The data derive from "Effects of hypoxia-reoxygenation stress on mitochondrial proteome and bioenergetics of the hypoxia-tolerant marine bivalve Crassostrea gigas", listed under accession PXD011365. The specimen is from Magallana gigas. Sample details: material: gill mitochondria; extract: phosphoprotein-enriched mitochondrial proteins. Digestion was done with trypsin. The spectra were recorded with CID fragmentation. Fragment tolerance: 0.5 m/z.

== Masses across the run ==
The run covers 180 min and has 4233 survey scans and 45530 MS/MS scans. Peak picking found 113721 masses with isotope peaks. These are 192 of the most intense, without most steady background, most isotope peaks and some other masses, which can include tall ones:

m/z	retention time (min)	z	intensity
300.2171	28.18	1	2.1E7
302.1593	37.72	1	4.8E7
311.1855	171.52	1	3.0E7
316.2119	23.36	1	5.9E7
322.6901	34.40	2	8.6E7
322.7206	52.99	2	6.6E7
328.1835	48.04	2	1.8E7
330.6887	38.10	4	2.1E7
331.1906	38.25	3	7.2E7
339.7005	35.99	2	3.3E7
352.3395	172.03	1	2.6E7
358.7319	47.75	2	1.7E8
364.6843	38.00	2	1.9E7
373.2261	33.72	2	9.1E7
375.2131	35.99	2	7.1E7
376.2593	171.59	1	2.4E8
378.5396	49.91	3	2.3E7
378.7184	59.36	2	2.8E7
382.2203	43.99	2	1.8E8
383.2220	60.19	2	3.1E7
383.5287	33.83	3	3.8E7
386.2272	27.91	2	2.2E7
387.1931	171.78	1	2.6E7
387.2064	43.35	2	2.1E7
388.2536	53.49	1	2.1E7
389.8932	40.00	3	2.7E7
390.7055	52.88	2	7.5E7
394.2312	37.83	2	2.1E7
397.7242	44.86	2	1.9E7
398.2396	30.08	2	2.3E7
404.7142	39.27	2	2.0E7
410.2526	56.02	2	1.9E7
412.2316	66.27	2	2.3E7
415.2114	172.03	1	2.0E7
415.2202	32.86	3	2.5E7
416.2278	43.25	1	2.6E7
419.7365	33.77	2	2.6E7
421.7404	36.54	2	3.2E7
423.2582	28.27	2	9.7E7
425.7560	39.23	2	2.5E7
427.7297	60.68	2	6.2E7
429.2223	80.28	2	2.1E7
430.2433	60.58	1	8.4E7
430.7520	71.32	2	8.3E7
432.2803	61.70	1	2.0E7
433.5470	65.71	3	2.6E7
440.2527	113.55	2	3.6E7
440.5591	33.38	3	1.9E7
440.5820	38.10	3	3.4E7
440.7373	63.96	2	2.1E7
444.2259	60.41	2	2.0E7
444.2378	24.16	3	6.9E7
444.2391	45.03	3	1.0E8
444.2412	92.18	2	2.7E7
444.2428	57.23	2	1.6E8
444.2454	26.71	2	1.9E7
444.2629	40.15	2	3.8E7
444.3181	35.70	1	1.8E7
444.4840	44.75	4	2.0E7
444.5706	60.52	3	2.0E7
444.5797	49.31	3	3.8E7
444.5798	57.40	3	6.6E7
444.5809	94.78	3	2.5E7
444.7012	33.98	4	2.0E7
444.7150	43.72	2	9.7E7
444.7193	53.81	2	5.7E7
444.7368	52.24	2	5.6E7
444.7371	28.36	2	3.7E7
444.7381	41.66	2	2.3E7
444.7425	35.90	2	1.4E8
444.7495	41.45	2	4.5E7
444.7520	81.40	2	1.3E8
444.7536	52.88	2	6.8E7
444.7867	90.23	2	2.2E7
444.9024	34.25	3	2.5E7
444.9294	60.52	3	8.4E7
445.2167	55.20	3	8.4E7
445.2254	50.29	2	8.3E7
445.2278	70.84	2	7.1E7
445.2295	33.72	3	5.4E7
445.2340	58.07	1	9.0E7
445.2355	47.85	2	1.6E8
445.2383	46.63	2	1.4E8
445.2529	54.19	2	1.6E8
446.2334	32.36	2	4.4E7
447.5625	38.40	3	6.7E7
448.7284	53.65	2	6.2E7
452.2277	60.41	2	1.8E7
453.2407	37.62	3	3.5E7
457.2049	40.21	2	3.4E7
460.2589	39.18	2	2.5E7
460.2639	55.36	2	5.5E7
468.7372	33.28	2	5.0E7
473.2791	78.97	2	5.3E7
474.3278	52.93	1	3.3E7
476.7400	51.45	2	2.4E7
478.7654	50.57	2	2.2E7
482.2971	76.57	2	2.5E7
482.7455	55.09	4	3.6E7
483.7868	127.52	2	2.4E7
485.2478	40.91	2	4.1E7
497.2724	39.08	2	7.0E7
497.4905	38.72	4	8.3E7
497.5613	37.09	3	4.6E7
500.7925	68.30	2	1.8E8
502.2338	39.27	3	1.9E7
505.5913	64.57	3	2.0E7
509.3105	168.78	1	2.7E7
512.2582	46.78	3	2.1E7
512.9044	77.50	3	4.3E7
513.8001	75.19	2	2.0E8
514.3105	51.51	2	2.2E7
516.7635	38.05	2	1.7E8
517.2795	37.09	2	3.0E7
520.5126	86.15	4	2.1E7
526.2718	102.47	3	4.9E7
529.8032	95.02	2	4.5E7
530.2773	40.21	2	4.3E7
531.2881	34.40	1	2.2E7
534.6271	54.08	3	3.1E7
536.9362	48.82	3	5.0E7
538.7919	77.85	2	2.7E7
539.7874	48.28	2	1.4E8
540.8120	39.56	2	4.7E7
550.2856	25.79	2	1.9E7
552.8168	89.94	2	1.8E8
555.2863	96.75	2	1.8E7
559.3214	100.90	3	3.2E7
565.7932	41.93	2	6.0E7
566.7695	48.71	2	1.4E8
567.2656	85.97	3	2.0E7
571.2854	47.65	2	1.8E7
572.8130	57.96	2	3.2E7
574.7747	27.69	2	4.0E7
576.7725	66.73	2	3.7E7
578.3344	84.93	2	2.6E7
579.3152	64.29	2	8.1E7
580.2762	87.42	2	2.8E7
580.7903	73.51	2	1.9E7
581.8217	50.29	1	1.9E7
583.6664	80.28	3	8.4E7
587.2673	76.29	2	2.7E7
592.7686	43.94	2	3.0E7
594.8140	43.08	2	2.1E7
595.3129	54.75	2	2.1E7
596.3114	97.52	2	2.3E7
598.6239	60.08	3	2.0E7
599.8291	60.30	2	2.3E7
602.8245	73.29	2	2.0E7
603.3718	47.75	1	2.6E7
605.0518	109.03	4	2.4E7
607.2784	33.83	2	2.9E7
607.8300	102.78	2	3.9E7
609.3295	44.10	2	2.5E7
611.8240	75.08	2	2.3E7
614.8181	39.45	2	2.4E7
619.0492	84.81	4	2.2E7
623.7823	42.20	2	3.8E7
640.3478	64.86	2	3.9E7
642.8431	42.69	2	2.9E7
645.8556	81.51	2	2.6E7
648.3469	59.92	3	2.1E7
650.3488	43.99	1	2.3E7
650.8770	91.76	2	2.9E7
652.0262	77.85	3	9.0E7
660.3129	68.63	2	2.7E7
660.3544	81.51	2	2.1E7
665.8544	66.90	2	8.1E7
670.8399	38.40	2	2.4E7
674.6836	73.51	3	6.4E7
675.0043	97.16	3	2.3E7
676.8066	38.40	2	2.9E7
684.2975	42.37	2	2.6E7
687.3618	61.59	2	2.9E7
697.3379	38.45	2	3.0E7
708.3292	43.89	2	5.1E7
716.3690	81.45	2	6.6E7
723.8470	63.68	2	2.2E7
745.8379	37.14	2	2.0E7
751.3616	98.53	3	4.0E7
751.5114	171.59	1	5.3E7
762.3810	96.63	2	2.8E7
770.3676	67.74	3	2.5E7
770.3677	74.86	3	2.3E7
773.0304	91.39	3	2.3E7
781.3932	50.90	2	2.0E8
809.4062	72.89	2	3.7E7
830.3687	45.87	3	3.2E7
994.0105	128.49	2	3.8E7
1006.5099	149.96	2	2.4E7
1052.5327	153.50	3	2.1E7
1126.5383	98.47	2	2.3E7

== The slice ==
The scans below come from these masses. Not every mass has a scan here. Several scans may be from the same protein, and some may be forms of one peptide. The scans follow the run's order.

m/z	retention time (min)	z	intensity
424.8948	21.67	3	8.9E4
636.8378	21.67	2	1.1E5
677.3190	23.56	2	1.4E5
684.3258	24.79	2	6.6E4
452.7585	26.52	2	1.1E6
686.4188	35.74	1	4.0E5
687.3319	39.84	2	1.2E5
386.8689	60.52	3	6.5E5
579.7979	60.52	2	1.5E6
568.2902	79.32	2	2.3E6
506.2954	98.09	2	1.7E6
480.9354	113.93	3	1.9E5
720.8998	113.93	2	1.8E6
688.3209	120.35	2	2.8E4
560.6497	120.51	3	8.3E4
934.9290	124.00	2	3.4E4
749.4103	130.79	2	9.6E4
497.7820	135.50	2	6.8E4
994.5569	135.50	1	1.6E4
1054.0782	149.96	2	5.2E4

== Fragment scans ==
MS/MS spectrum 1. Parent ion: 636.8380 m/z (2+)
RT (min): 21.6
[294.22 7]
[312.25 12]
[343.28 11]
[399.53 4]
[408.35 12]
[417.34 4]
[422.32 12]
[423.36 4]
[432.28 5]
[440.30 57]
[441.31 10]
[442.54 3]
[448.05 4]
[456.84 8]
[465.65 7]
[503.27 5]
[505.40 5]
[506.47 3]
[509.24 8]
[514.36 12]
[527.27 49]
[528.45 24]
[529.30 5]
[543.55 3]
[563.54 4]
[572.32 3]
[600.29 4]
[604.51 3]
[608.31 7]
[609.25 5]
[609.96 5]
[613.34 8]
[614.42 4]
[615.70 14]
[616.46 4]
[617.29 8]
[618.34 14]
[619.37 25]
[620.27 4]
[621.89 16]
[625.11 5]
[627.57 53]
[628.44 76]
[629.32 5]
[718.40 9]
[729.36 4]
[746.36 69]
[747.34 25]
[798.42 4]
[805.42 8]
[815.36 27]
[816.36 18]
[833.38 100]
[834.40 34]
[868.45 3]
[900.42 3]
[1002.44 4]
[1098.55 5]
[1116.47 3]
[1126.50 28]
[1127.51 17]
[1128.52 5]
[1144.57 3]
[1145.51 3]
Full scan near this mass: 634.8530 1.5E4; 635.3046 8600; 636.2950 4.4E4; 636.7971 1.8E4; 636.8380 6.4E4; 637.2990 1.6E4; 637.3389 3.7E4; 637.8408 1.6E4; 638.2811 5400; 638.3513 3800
Marked peaks: y3 = 343.28 | y4-18 = 422.32 | y4-18 isotope = 423.36 | b3 = 432.28 | y4 = 440.30 | y4 isotope = 441.31 | b4 = 503.27 | y5-18 = 509.24 | b9^2+ = 514.36 | y5 = 527.27 | b5-17 = 600.29 | b5 = 617.29 | precursor-18^2+ = 627.57 | a6 = 718.40 | b6-17 = 729.36 | b6 = 746.36 | b6 isotope = 747.34 | a7 = 805.42 | b7-18 = 815.36 | b7 = 833.38 | b7 isotope = 834.40 | y10 = 1116.47 | b10 = 1126.50 | b10 isotope = 1127.51
Assignment: RFQANESPPVK, probability 0.99
Source protein: Ras-related protein R-Ras2 (A0A8W8JD89, Magallana gigas)

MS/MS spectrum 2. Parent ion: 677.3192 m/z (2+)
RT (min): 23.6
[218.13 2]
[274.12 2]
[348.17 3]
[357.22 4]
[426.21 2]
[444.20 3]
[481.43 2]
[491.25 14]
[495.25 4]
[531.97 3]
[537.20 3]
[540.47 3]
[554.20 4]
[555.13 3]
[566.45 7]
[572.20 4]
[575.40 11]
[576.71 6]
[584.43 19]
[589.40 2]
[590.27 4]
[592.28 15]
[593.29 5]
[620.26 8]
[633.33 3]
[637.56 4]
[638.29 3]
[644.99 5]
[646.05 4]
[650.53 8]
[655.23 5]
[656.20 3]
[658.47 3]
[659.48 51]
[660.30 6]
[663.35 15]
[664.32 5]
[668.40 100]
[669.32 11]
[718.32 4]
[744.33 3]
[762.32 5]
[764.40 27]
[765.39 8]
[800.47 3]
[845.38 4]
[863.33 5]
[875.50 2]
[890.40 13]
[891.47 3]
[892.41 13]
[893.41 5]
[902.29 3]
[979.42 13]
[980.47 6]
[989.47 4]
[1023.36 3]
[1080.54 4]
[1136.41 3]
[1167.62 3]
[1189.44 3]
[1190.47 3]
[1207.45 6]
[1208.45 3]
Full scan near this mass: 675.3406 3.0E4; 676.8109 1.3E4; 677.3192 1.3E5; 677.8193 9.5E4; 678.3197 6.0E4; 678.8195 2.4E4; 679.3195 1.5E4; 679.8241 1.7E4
Marked peaks: y2 = 218.13 | b3 = 274.12 | b4-18 = 357.22 | b5-18 = 444.20 | y4 = 491.25 | b6-18 = 572.20 | y11-18^2+ or y5-17 = 575.40 | y11^2+ = 584.43 | b6 = 590.27 | y5 = 592.28 | y5 isotope = 593.29 | y6 = 663.35 | y6 isotope = 664.32 | precursor-18^2+ = 668.40 | b8-18 = 744.33 | b8 = 762.32 | y7 = 764.40 | y7 isotope = 765.39 | b9-18 = 845.38 | b9 = 863.33 | y8 = 892.41 | y8 isotope = 893.41 | y9 = 979.42 | y9 isotope = 980.47 | b10 = 1023.36 | y10 = 1080.54 | b11 = 1136.41 | y11 = 1167.62 | b12-18 = 1189.44 | b12 = 1207.45 | b12 isotope = 1208.45
Assignment: GESTSQTATC[+57.0215]LAK, probability 0.99
Source protein: Torsin-1A-interacting protein 1/2 AAA+ activator domain-containing protein (CGI_10018932, K1Q486, Magallana gigas)

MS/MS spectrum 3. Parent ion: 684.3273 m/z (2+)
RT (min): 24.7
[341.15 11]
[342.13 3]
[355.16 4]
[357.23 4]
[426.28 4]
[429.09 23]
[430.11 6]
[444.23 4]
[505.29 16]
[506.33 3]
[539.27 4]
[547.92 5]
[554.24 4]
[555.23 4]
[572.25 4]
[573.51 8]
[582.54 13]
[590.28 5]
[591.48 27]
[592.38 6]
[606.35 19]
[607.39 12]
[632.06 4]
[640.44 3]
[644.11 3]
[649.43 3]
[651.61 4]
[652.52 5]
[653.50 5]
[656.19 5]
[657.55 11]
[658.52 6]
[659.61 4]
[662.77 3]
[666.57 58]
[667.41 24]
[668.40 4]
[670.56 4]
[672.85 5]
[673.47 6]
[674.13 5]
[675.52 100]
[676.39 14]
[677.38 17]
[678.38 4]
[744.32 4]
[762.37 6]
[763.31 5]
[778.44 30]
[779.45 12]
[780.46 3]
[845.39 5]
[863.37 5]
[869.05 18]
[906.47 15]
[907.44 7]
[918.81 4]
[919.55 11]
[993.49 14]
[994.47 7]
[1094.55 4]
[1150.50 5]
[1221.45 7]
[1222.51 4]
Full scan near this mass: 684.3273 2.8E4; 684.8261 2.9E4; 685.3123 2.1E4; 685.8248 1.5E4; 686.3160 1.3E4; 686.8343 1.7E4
Compared with scan 2, the neutral mass is about 14.02 Da heavier. The peaks in common include scan 2's b6, b8 and b9. Shifted by that mass: that scan's b11 to 1150.50, b12 to 1221.45, y4 to 505.29, y5 to 606.35, y6 to 677.38.
Marked peaks: b4-18 = 357.23 | b5-18 = 444.23 | y4 = 505.29 | y4 isotope = 506.33 | y10^2+ = 547.92 | b6-18 = 572.25 | y11-18^2+ = 582.54 | b6 = 590.28 | y11^2+ = 591.48 | y5 = 606.35 | precursor-18^2+ = 675.52 | y6 = 677.38 | y6 isotope = 678.38 | b8-18 = 744.32 | b8 = 762.37 | y7 = 778.44 | y7 isotope = 779.45 | b9-18 = 845.39 | b9 = 863.37 | y8 = 906.47 | y8 isotope = 907.44 | y9 = 993.49 | y9 isotope = 994.47 | y10 = 1094.55 | b11 = 1150.50 | b12 = 1221.45 | b12 isotope = 1222.51
Assignment: GESTSQTATC[+71.0371]LAK, probability 0.75
Source protein: Torsin-1A-interacting protein 1/2 AAA+ activator domain-containing protein (CGI_10018932, K1Q486, Magallana gigas), if the peptide is right

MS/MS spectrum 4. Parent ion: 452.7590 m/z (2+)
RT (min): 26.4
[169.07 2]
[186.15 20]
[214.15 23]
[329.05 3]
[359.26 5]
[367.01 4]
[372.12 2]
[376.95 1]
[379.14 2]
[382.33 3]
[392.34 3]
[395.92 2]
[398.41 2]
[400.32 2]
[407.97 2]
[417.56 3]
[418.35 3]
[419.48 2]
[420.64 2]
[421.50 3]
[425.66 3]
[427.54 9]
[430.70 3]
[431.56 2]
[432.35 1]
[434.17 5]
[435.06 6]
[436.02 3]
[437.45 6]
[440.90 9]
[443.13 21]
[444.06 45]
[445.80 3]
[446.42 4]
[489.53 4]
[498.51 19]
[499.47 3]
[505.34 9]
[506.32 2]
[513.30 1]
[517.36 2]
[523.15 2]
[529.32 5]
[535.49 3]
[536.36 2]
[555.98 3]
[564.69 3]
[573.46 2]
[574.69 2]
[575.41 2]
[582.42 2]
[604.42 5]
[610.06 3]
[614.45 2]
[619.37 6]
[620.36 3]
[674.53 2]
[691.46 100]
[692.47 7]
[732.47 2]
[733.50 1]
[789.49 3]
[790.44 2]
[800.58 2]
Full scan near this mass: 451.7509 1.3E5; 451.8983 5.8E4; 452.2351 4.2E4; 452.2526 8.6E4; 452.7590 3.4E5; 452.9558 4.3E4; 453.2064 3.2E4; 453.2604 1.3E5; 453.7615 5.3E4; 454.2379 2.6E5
Marked peaks: a2 = 186.15 | b2 = 214.15 | b4-18 = 382.33 | y4 = 392.34 | precursor-18^2+ = 444.06 | y5 = 505.34 | y5 isotope = 506.32 | y6 = 604.42 | y7 = 691.46 | y7 isotope = 692.47
Assignment: NVSVITGSK, probability 0.99
Source protein: Prohibitin (A0A8W8L3N4, Magallana gigas)

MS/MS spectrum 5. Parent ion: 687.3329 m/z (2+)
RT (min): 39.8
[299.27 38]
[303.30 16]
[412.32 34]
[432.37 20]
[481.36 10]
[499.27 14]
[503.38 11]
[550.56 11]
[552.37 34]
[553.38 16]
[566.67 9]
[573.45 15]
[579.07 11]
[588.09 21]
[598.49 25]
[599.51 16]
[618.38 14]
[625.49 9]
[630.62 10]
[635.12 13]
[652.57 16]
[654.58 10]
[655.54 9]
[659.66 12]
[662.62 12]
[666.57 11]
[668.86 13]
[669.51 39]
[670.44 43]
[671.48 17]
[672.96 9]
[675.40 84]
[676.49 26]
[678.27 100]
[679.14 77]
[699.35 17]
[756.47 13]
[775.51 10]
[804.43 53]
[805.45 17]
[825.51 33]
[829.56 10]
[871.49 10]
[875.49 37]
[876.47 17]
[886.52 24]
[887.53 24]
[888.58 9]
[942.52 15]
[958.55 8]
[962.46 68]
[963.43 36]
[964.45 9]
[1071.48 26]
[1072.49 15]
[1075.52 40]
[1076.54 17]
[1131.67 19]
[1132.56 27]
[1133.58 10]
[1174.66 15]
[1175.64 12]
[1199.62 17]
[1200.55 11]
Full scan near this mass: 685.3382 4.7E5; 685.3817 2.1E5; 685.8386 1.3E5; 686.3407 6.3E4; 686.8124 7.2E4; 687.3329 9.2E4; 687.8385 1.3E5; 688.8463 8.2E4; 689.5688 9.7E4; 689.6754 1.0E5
Marked peaks: b3 = 299.27 | y3 = 303.30 | b4 = 412.32 | y4 = 432.37 | b5-18 = 481.36 | b5 = 499.27 | y5 = 503.38 | b6-18 = 552.37 | b6-18 isotope = 553.38 | y12^2+ = 588.09 | y6 = 618.38 | y7 = 675.40 | y7 isotope = 676.49 | precursor-18^2+ = 678.27 | b7 = 699.35 | b8 = 756.47 | y8 = 804.43 | y8 isotope = 805.45 | b9 = 871.49 | y9 = 875.49 | y9 isotope = 876.47 | b10 = 942.52 | y10 = 962.46 | y10 isotope = 963.43 | b11 = 1071.48 | b11 isotope = 1072.49 | y11 = 1075.52 | y11 isotope = 1076.54 | y12 = 1174.66 | y12 isotope = 1175.64 | b13 = 1199.62 | b13 isotope = 1200.55
Assignment: [+57.0215]-AAVISAEGDAEGAR, probability 0.75
Source protein: Prohibitin (A0A8W8L3N4, Magallana gigas), if the peptide is right

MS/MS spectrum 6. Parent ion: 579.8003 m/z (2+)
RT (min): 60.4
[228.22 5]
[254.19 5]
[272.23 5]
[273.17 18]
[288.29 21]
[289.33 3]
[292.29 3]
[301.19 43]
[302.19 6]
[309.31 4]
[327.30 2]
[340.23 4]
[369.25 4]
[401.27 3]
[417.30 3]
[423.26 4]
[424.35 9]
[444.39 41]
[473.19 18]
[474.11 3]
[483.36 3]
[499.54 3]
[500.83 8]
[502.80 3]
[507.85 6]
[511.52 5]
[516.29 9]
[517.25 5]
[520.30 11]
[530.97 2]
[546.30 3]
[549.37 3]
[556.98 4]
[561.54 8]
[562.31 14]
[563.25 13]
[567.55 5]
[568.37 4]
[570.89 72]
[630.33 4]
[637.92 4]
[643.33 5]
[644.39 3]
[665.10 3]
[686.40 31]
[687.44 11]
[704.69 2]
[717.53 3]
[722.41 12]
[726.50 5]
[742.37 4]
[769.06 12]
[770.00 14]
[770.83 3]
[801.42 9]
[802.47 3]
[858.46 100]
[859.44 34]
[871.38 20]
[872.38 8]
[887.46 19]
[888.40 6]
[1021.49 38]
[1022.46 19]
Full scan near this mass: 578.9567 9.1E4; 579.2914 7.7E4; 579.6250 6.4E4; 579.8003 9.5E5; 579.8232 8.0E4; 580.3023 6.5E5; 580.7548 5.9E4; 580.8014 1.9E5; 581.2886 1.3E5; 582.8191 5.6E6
Marked peaks: a2 = 273.17 | y2 = 288.29 | b2 = 301.19 | b3-18 = 340.23 | y7^2+ = 401.27 | y3 = 417.30 | b4 = 473.19 | b4 isotope = 474.11 | y4 = 516.29 | precursor-18^2+ = 570.89 | b6 = 643.33 | b6 isotope = 644.39 | y6 = 686.40 | y6 isotope = 687.44 | b7 = 742.37 | y7 = 801.42 | y7 isotope = 802.47 | y8 = 858.46 | y8 isotope = 859.44 | b8 = 871.38 | b8 isotope = 872.38 | y9 = 1021.49 | y9 isotope = 1022.46
Assignment: HYGDGIVELR, probability 0.99
Source protein: a variant or close relative of Prohibitin (A0A8W8L3N4, Magallana gigas)

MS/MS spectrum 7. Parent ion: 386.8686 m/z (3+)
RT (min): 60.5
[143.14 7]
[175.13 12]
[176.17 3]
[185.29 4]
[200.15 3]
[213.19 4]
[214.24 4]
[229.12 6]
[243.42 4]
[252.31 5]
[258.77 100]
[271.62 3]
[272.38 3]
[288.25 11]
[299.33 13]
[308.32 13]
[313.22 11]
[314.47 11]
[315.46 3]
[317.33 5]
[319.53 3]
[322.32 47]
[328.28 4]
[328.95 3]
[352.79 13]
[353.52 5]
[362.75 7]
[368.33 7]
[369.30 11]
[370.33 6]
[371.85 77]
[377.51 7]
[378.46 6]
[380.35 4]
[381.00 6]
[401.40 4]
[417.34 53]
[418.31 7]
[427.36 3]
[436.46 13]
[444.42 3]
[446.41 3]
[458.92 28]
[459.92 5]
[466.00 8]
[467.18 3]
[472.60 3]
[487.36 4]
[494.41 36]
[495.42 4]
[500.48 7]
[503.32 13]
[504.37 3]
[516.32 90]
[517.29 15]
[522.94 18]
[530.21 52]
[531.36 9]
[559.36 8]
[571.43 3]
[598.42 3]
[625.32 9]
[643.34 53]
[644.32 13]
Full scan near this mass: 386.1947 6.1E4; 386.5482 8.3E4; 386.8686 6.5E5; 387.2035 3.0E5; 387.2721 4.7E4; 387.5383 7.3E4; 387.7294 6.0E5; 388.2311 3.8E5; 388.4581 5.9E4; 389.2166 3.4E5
The same neutral mass as scan 6, at another charge and at about the same time. Shared peaks include that scan's b6, y2, y3 and y4.
Marked peaks: y1 = 175.13 | y4^2+ = 258.77 | y2 = 288.25 | b6-18^2+ = 313.22 | b6^2+ = 322.32 | b7^2+ = 371.85 | y3 = 417.34 | y3 isotope = 418.31 | b8^2+ = 436.46 | y4 = 516.32 | y4 isotope = 517.29 | b5 = 530.21 | b5 isotope = 531.36 | b6-18 = 625.32 | b6 = 643.34 | b6 isotope = 644.32
Assignment: HYGDGIVELR, probability 0.98
Source protein: a variant or close relative of Prohibitin (A0A8W8L3N4, Magallana gigas)

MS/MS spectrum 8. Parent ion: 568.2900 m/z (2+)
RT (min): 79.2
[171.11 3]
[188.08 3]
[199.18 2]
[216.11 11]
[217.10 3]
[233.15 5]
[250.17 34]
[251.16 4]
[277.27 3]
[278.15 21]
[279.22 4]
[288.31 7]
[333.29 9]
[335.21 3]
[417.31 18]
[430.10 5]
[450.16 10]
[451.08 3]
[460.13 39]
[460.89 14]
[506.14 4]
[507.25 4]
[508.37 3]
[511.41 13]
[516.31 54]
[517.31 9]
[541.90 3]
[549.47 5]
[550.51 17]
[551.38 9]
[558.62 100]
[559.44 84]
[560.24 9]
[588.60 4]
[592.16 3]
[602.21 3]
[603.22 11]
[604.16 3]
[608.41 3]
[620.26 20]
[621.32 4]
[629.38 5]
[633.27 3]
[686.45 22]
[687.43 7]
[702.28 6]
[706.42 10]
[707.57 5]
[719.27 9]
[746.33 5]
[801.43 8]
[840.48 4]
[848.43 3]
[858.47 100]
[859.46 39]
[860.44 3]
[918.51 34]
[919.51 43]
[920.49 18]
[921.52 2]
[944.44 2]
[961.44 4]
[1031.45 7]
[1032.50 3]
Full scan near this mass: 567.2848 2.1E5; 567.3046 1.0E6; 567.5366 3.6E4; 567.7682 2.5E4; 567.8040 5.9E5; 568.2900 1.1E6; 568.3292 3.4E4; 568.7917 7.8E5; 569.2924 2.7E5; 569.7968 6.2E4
Marked peaks: a2 = 250.17 | b2 = 278.15 | y2 = 288.31 | b3 = 335.21 | y3 = 417.31 | b4 = 450.16 | b4 isotope = 451.08 | y9^2+ = 511.41 | y4 = 516.31 | y4 isotope = 517.31 | b6-18 = 602.21 | b6-17 = 603.22 | b6-17 isotope = 604.16 | b6 = 620.26 | b6 isotope = 621.32 | y5 = 629.38 | y6 = 686.45 | y6 isotope = 687.43 | b7-17 = 702.28 | b7 = 719.27 | y7 = 801.43 | y8-18 = 840.48 | b8 = 848.43 | y8 = 858.47 | y8 isotope = 859.46 | b9-17 = 944.44 | b9 = 961.44
Assignment: NYGDGIVELR, probability 0.99
Source protein: Prohibitin (A0A8W8L3N4, Magallana gigas)

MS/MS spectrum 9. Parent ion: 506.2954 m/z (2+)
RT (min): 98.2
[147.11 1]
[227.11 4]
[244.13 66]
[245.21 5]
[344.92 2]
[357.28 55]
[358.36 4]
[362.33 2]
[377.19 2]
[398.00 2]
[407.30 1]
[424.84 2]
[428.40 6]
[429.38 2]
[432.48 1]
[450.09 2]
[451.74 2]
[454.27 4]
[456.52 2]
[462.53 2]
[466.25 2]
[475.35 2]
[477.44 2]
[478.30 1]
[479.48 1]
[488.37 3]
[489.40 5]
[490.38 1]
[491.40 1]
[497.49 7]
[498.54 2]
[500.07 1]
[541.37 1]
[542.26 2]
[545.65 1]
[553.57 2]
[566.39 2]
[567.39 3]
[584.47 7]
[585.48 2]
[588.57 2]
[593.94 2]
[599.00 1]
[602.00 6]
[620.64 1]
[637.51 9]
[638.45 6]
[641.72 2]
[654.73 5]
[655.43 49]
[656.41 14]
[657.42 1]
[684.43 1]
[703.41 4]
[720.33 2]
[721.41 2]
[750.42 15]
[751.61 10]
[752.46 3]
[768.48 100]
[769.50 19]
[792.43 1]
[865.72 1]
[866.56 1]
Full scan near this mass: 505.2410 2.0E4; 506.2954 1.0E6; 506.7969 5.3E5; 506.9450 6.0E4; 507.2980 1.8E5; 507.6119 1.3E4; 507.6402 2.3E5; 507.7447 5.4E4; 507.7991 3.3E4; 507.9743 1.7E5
Marked peaks: y2-17 = 227.11 | y2 = 244.13 | y3 = 357.28 | y4 = 428.40 | y4 isotope = 429.38 | b4-17 = 454.27 | precursor-18^2+ = 497.49 | b5-17 = 567.39 | b5 = 584.47 | b5 isotope = 585.48 | b6-18 or y6-17 = 637.51 | b6 = 655.43 | b6 isotope = 656.41 | b7-18 = 750.42 | b7 = 768.48 | b7 isotope = 769.50
Assignment: QQTLLALPQ, probability 0.99
Source protein: Prohibitin (A0A8W8L3N4, Magallana gigas)

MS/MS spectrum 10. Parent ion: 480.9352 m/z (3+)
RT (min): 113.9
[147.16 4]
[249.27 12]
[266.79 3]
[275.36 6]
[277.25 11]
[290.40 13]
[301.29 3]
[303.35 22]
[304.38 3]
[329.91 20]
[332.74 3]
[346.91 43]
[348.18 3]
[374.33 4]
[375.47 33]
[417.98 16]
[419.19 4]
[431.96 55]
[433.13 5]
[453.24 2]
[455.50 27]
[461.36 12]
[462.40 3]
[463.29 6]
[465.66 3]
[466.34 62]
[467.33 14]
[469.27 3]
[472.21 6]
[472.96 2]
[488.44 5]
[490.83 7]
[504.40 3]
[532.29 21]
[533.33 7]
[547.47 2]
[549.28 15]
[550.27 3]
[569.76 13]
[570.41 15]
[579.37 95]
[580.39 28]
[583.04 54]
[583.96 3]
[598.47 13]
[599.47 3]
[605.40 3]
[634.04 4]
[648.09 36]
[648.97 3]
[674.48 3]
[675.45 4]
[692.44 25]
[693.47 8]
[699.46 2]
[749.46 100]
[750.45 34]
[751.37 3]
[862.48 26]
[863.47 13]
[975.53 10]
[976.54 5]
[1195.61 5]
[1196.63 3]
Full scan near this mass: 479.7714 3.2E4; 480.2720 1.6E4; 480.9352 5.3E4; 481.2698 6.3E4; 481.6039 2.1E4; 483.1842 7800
Marked peaks: y1 = 147.16 | a2 = 249.27 | b2 = 277.25 | y5^2+ = 290.40 | y3 = 303.35 | y6^2+ or b6^2+ = 346.91 | b3 = 348.18 | y7^2+ or b7^2+ = 375.47 | b8^2+ = 431.96 | y8^2+ = 455.50 | b4 = 461.36 | b4 isotope = 462.40 | y4 = 466.34 | y4 isotope = 467.33 | b9^2+ = 488.44 | y9^2+ = 490.83 | a5 = 504.40 | b5 = 532.29 | b5 isotope = 533.33 | y10^2+ = 547.47 | b10^2+ = 569.76 | y5 = 579.37 | y5 isotope = 580.39 | y11^2+ = 583.04 | b11^2+ = 598.47 | b12^2+ = 648.09 | y6-17 = 675.45 | y6 or b6 = 692.44 | y7 or b7 = 749.46 | b8 = 862.48 | b8 isotope = 863.47 | b9 = 975.53 | b9 isotope = 976.54 | b11 = 1195.61 | b11 isotope = 1196.63
Assignment: YIALAC[+57.0215]GLIYGVK, probability 0.99
Source protein: ATP synthase F(0) complex subunit e, mitochondrial (CGI_10028023, K1REP0, Magallana gigas)

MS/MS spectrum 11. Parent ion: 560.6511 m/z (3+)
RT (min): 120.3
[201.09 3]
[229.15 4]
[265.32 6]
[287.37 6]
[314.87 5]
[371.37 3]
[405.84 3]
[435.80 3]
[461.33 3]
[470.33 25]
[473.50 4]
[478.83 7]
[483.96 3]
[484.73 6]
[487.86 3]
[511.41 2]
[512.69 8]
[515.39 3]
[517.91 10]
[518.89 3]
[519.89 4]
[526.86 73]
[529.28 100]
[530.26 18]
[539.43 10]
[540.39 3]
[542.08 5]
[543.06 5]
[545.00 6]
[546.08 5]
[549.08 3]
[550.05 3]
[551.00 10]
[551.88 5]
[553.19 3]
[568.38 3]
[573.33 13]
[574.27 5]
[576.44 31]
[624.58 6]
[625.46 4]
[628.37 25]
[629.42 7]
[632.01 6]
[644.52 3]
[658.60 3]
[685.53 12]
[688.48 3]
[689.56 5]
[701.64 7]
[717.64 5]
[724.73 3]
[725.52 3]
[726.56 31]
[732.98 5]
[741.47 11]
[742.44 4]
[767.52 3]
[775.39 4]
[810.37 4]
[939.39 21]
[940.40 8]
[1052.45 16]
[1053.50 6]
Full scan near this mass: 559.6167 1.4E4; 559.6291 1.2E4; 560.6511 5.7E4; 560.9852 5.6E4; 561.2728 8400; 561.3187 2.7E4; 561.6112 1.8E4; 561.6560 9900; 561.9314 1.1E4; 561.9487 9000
Marked peaks: y7^2+ = 371.37 | b7^2+ = 405.84 | y8^2+ = 435.80 | b8^2+ = 470.33 | b9-18^2+ = 517.91 | y10^2+ = 519.89 | b9^2+ = 526.86 | y5 = 529.28 | y5 isotope = 530.26 | y11^2+ or b10^2+ = 576.44 | y6 = 628.37 | y6 isotope = 629.42 | y7 = 741.47 | y7 isotope = 742.44 | b14^2+ = 767.52 | b7 = 810.37 | b8 = 939.39 | b8 isotope = 940.40 | b9 = 1052.45 | b9 isotope = 1053.50
Assignment: DYLHLPAEIVPATLK, probability 0.99
Source protein: Ribosomal protein S10 (CGI_10012002, Q70MT4, Magallana gigas)

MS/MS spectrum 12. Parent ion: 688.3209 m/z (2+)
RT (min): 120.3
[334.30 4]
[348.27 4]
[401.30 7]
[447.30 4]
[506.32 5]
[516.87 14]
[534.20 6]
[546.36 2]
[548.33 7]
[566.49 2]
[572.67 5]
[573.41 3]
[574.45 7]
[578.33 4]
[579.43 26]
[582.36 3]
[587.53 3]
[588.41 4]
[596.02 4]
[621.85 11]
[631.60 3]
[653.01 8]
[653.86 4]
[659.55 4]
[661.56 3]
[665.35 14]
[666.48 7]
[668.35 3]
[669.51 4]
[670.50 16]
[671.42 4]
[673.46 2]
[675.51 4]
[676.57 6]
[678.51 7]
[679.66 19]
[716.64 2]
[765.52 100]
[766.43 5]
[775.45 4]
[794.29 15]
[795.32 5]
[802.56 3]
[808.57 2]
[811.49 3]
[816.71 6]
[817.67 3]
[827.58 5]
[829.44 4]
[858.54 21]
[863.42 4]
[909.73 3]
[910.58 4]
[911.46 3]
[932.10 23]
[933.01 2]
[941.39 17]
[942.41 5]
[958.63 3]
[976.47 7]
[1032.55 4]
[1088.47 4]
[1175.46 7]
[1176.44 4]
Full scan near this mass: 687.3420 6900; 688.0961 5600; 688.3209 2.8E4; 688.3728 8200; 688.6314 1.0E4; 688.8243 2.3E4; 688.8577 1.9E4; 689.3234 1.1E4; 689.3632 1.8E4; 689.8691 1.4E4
Marked peaks: y3 = 447.30 | y4 = 578.33 | y9-18^2+ = 579.43 | b5 = 582.36 | y5 = 665.35 | y5 isotope = 666.48 | y6 = 794.29 | y6 isotope = 795.32 | y7 = 941.39 | y7 isotope = 942.41 | y8 = 1088.47 | y9 = 1175.46 | y9 isotope = 1176.44
Assignment: LSSFFESMNWK, probability 0.99
Source protein: NadR/Ttd14 AAA domain-containing protein (A0A8W8MP86, Magallana gigas)

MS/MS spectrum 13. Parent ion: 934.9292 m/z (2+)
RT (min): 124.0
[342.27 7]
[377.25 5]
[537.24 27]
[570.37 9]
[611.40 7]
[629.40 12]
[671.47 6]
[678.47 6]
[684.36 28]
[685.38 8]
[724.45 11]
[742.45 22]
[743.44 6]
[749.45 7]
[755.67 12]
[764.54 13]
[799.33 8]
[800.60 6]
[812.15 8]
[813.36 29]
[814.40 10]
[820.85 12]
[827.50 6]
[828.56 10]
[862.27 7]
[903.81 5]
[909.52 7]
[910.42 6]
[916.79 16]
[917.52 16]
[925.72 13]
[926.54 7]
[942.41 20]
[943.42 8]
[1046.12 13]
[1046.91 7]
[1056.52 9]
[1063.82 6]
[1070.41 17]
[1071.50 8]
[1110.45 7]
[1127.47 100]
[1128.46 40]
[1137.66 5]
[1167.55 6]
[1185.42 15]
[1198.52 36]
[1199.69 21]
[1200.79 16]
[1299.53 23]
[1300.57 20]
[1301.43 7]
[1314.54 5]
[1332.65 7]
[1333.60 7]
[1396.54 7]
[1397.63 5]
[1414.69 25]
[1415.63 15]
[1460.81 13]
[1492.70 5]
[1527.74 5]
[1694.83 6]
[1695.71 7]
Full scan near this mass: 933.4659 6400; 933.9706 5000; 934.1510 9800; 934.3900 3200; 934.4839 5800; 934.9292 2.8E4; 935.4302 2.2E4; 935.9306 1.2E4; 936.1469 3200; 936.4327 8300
Marked peaks: b3 = 342.27 | y3 = 377.25 | y4 = 537.24 | b5 = 570.37 | b6 = 671.47 | y5 = 684.36 | y5 isotope = 685.38 | b7-18 = 724.45 | b7 = 742.45 | b7 isotope = 743.44 | y13^2+ = 764.54 | b8 = 799.33 | y6 = 813.36 | y6 isotope = 814.40 | y14^2+ = 820.85 | b9-18 = 909.52 | precursor-18^2+ = 925.72 | y7 = 942.41 | y7 isotope = 943.42 | b10 = 1056.52 | y8 = 1070.41 | y8 isotope = 1071.50 | y9-17 = 1110.45 | y9 = 1127.47 | y9 isotope = 1128.46 | b11-18 = 1167.55 | y10 = 1198.52 | y10 isotope = 1199.69 | y11 = 1299.53 | y11 isotope = 1300.57 | b12-18 = 1314.54 | b12 = 1332.65 | b12 isotope = 1333.60 | y12-18 = 1396.54 | y12 = 1414.69 | y12 isotope = 1415.63 | b13 = 1492.70 | y13 = 1527.74 | b15 = 1694.83 | b15 isotope = 1695.71
Assignment: LDILDTAGQEEFC[+57.0215]AMR, probability 0.99
Source protein: Ras-related protein R-Ras2 (A0A8W8JD89, Magallana gigas)

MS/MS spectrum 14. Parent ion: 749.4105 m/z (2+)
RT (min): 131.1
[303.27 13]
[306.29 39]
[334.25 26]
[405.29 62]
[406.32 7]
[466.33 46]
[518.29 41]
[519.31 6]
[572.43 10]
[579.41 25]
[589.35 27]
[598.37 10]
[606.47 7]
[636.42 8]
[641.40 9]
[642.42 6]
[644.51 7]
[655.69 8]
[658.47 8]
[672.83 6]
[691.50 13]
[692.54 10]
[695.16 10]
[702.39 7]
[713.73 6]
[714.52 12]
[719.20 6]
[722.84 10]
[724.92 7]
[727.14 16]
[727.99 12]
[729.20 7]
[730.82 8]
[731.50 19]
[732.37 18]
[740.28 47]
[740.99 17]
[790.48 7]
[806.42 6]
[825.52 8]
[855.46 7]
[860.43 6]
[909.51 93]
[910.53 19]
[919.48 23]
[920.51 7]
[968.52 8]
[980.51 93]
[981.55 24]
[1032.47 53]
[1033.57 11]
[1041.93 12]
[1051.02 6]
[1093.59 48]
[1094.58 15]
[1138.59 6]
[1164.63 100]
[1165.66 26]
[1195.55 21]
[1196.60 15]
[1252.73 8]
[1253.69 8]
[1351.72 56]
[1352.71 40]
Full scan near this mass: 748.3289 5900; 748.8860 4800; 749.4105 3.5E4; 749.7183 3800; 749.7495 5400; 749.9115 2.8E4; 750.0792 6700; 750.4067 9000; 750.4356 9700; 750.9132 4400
Compared with scan 10, the neutral mass is about 57.02 Da heavier. Recurring here: scan 10's y3, y4 and y5. Moved by the same mass: that scan's b2 to 334.25, b3 to 405.29, b4 to 518.29, b5 to 589.35, b8 to 919.48.
Marked peaks: y3 = 303.27 | a2 = 306.29 | b2 = 334.25 | b3 = 405.29 | b3 isotope = 406.32 | y4 = 466.33 | b4 = 518.29 | b4 isotope = 519.31 | y5 = 579.41 | b5 = 589.35 | y7-18 or b6-18 = 731.50 | precursor-18^2+ = 740.28 | b7 = 806.42 | y8 = 909.51 | y8 isotope = 910.53 | b8 = 919.48 | b8 isotope = 920.51 | y9 = 980.51 | y9 isotope = 981.55 | b9 = 1032.47 | b9 isotope = 1033.57 | y10 = 1093.59 | y10 isotope = 1094.58 | y11 = 1164.63 | y11 isotope = 1165.66 | b10 = 1195.55 | b10 isotope = 1196.60 | b11 = 1252.73 | b11 isotope = 1253.69 | b12 = 1351.72 | b12 isotope = 1352.71
Assignment: [+57.0215]-YIALAC[+57.0215]GLIYGVK, probability 0.75
Source protein: ATP synthase F(0) complex subunit e, mitochondrial (CGI_10028023, K1REP0, Magallana gigas), if the peptide is right

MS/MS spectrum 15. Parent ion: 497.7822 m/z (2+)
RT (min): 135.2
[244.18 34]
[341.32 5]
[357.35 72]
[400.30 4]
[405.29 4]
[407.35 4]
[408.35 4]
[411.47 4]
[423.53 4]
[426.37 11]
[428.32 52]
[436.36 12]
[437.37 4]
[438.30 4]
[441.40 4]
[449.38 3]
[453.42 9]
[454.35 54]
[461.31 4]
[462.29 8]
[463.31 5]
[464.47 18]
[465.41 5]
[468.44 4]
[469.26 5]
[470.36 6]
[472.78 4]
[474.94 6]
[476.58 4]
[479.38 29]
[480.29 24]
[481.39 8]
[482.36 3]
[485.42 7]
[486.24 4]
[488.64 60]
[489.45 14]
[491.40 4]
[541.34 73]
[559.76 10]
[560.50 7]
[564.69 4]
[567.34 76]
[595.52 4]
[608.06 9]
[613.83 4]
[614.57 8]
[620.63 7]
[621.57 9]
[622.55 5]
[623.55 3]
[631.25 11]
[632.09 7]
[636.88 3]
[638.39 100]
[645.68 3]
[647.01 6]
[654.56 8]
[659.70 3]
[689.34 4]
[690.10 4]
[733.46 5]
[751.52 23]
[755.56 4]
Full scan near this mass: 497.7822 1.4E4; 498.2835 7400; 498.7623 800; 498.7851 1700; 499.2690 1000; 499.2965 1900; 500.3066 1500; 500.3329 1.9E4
Compared with scan 9, the neutral mass is about 17.03 Da lighter. Shared peaks include that scan's y2, y3 and y4. Shifted by that mass: that scan's b5 to 567.34, b6 to 638.39, b7 to 751.52.
Marked peaks: y2 = 244.18 | y3 = 357.35 | y4 = 428.32 | b4-18 = 436.36 | b4-18 isotope = 437.37 | b4 = 454.35 | precursor-18^2+ = 488.64 | y5 = 541.34 | b5 = 567.34 | b6 = 638.39 | y6 = 654.56 | b7-18 = 733.46 | b7 = 751.52 | y7 = 755.56
Assignment: [-17.0265]-QQTLLALPQ, probability 0.99
Source protein: Prohibitin (A0A8W8L3N4, Magallana gigas)

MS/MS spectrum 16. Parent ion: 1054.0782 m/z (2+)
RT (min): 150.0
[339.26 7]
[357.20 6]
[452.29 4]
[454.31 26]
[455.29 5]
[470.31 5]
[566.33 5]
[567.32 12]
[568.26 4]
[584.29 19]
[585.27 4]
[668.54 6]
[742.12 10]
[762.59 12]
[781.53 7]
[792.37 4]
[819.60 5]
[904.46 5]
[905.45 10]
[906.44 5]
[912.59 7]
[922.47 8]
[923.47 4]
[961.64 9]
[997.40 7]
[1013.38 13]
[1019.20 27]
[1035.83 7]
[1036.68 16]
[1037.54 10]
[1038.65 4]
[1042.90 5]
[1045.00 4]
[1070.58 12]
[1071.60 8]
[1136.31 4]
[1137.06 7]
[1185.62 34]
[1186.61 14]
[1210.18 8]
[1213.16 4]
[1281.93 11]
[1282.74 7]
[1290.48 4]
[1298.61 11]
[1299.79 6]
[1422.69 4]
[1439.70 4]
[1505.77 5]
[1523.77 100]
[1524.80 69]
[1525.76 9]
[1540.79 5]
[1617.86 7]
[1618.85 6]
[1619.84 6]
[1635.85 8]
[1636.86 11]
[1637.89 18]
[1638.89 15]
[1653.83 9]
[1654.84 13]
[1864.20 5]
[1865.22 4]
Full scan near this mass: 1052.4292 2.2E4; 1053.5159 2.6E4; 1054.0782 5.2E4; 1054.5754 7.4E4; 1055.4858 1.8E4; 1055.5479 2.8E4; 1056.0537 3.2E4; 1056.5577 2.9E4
Marked peaks: no assignments
Assignment: unknown

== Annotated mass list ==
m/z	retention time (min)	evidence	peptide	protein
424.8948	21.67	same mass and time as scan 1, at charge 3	RFQANESPPVK	Ras-related protein R-Ras2 (A0A8W8JD89)
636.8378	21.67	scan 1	RFQANESPPVK	Ras-related protein R-Ras2 (A0A8W8JD89)
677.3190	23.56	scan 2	GESTSQTATC[+57.0215]LAK	Torsin-1A-interacting protein 1/2 AAA+ activator domain-containing protein (K1Q486)
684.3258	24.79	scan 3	GESTSQTATC[+71.0371]LAK (uncertain)	Torsin-1A-interacting protein 1/2 AAA+ activator domain-containing protein (K1Q486), if the peptide is right
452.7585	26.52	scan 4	NVSVITGSK	Prohibitin (A0A8W8L3N4)
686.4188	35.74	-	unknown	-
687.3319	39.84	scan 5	[+57.0215]-AAVISAEGDAEGAR (uncertain)	Prohibitin (A0A8W8L3N4), if the peptide is right
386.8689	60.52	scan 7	HYGDGIVELR	a variant or close relative of Prohibitin (A0A8W8L3N4)
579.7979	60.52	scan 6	HYGDGIVELR	a variant or close relative of Prohibitin (A0A8W8L3N4)
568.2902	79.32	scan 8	NYGDGIVELR	Prohibitin (A0A8W8L3N4)
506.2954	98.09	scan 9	QQTLLALPQ	Prohibitin (A0A8W8L3N4)
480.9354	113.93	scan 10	YIALAC[+57.0215]GLIYGVK	ATP synthase F(0) complex subunit e, mitochondrial (K1REP0)
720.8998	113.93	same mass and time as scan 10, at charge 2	YIALAC[+57.0215]GLIYGVK	ATP synthase F(0) complex subunit e, mitochondrial (K1REP0)
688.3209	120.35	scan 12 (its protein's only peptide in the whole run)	LSSFFESMNWK	NadR/Ttd14 AAA domain-containing protein (A0A8W8MP86) (rests on one peptide)
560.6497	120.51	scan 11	DYLHLPAEIVPATLK	Ribosomal protein S10 (Q70MT4)
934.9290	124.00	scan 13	LDILDTAGQEEFC[+57.0215]AMR	Ras-related protein R-Ras2 (A0A8W8JD89)
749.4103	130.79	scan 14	[+57.0215]-YIALAC[+57.0215]GLIYGVK (uncertain)	ATP synthase F(0) complex subunit e, mitochondrial (K1REP0), if the peptide is right
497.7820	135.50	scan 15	[-17.0265]-QQTLLALPQ	Prohibitin (A0A8W8L3N4)
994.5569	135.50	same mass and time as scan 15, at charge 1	[-17.0265]-QQTLLALPQ	Prohibitin (A0A8W8L3N4)
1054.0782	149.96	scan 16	unknown	-

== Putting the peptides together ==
- Scans 1 and 13: 2 peptides of Ras-related protein R-Ras2 (A0A8W8JD89, Magallana gigas). These scans cover residues 61-76 and 174-184 of its 195 residues.
- Scans 4, 6, 7, 8, 9 and 15: 4 peptides of Prohibitin (A0A8W8L3N4, Magallana gigas) or of its close relatives. Scan 5 may belong here too.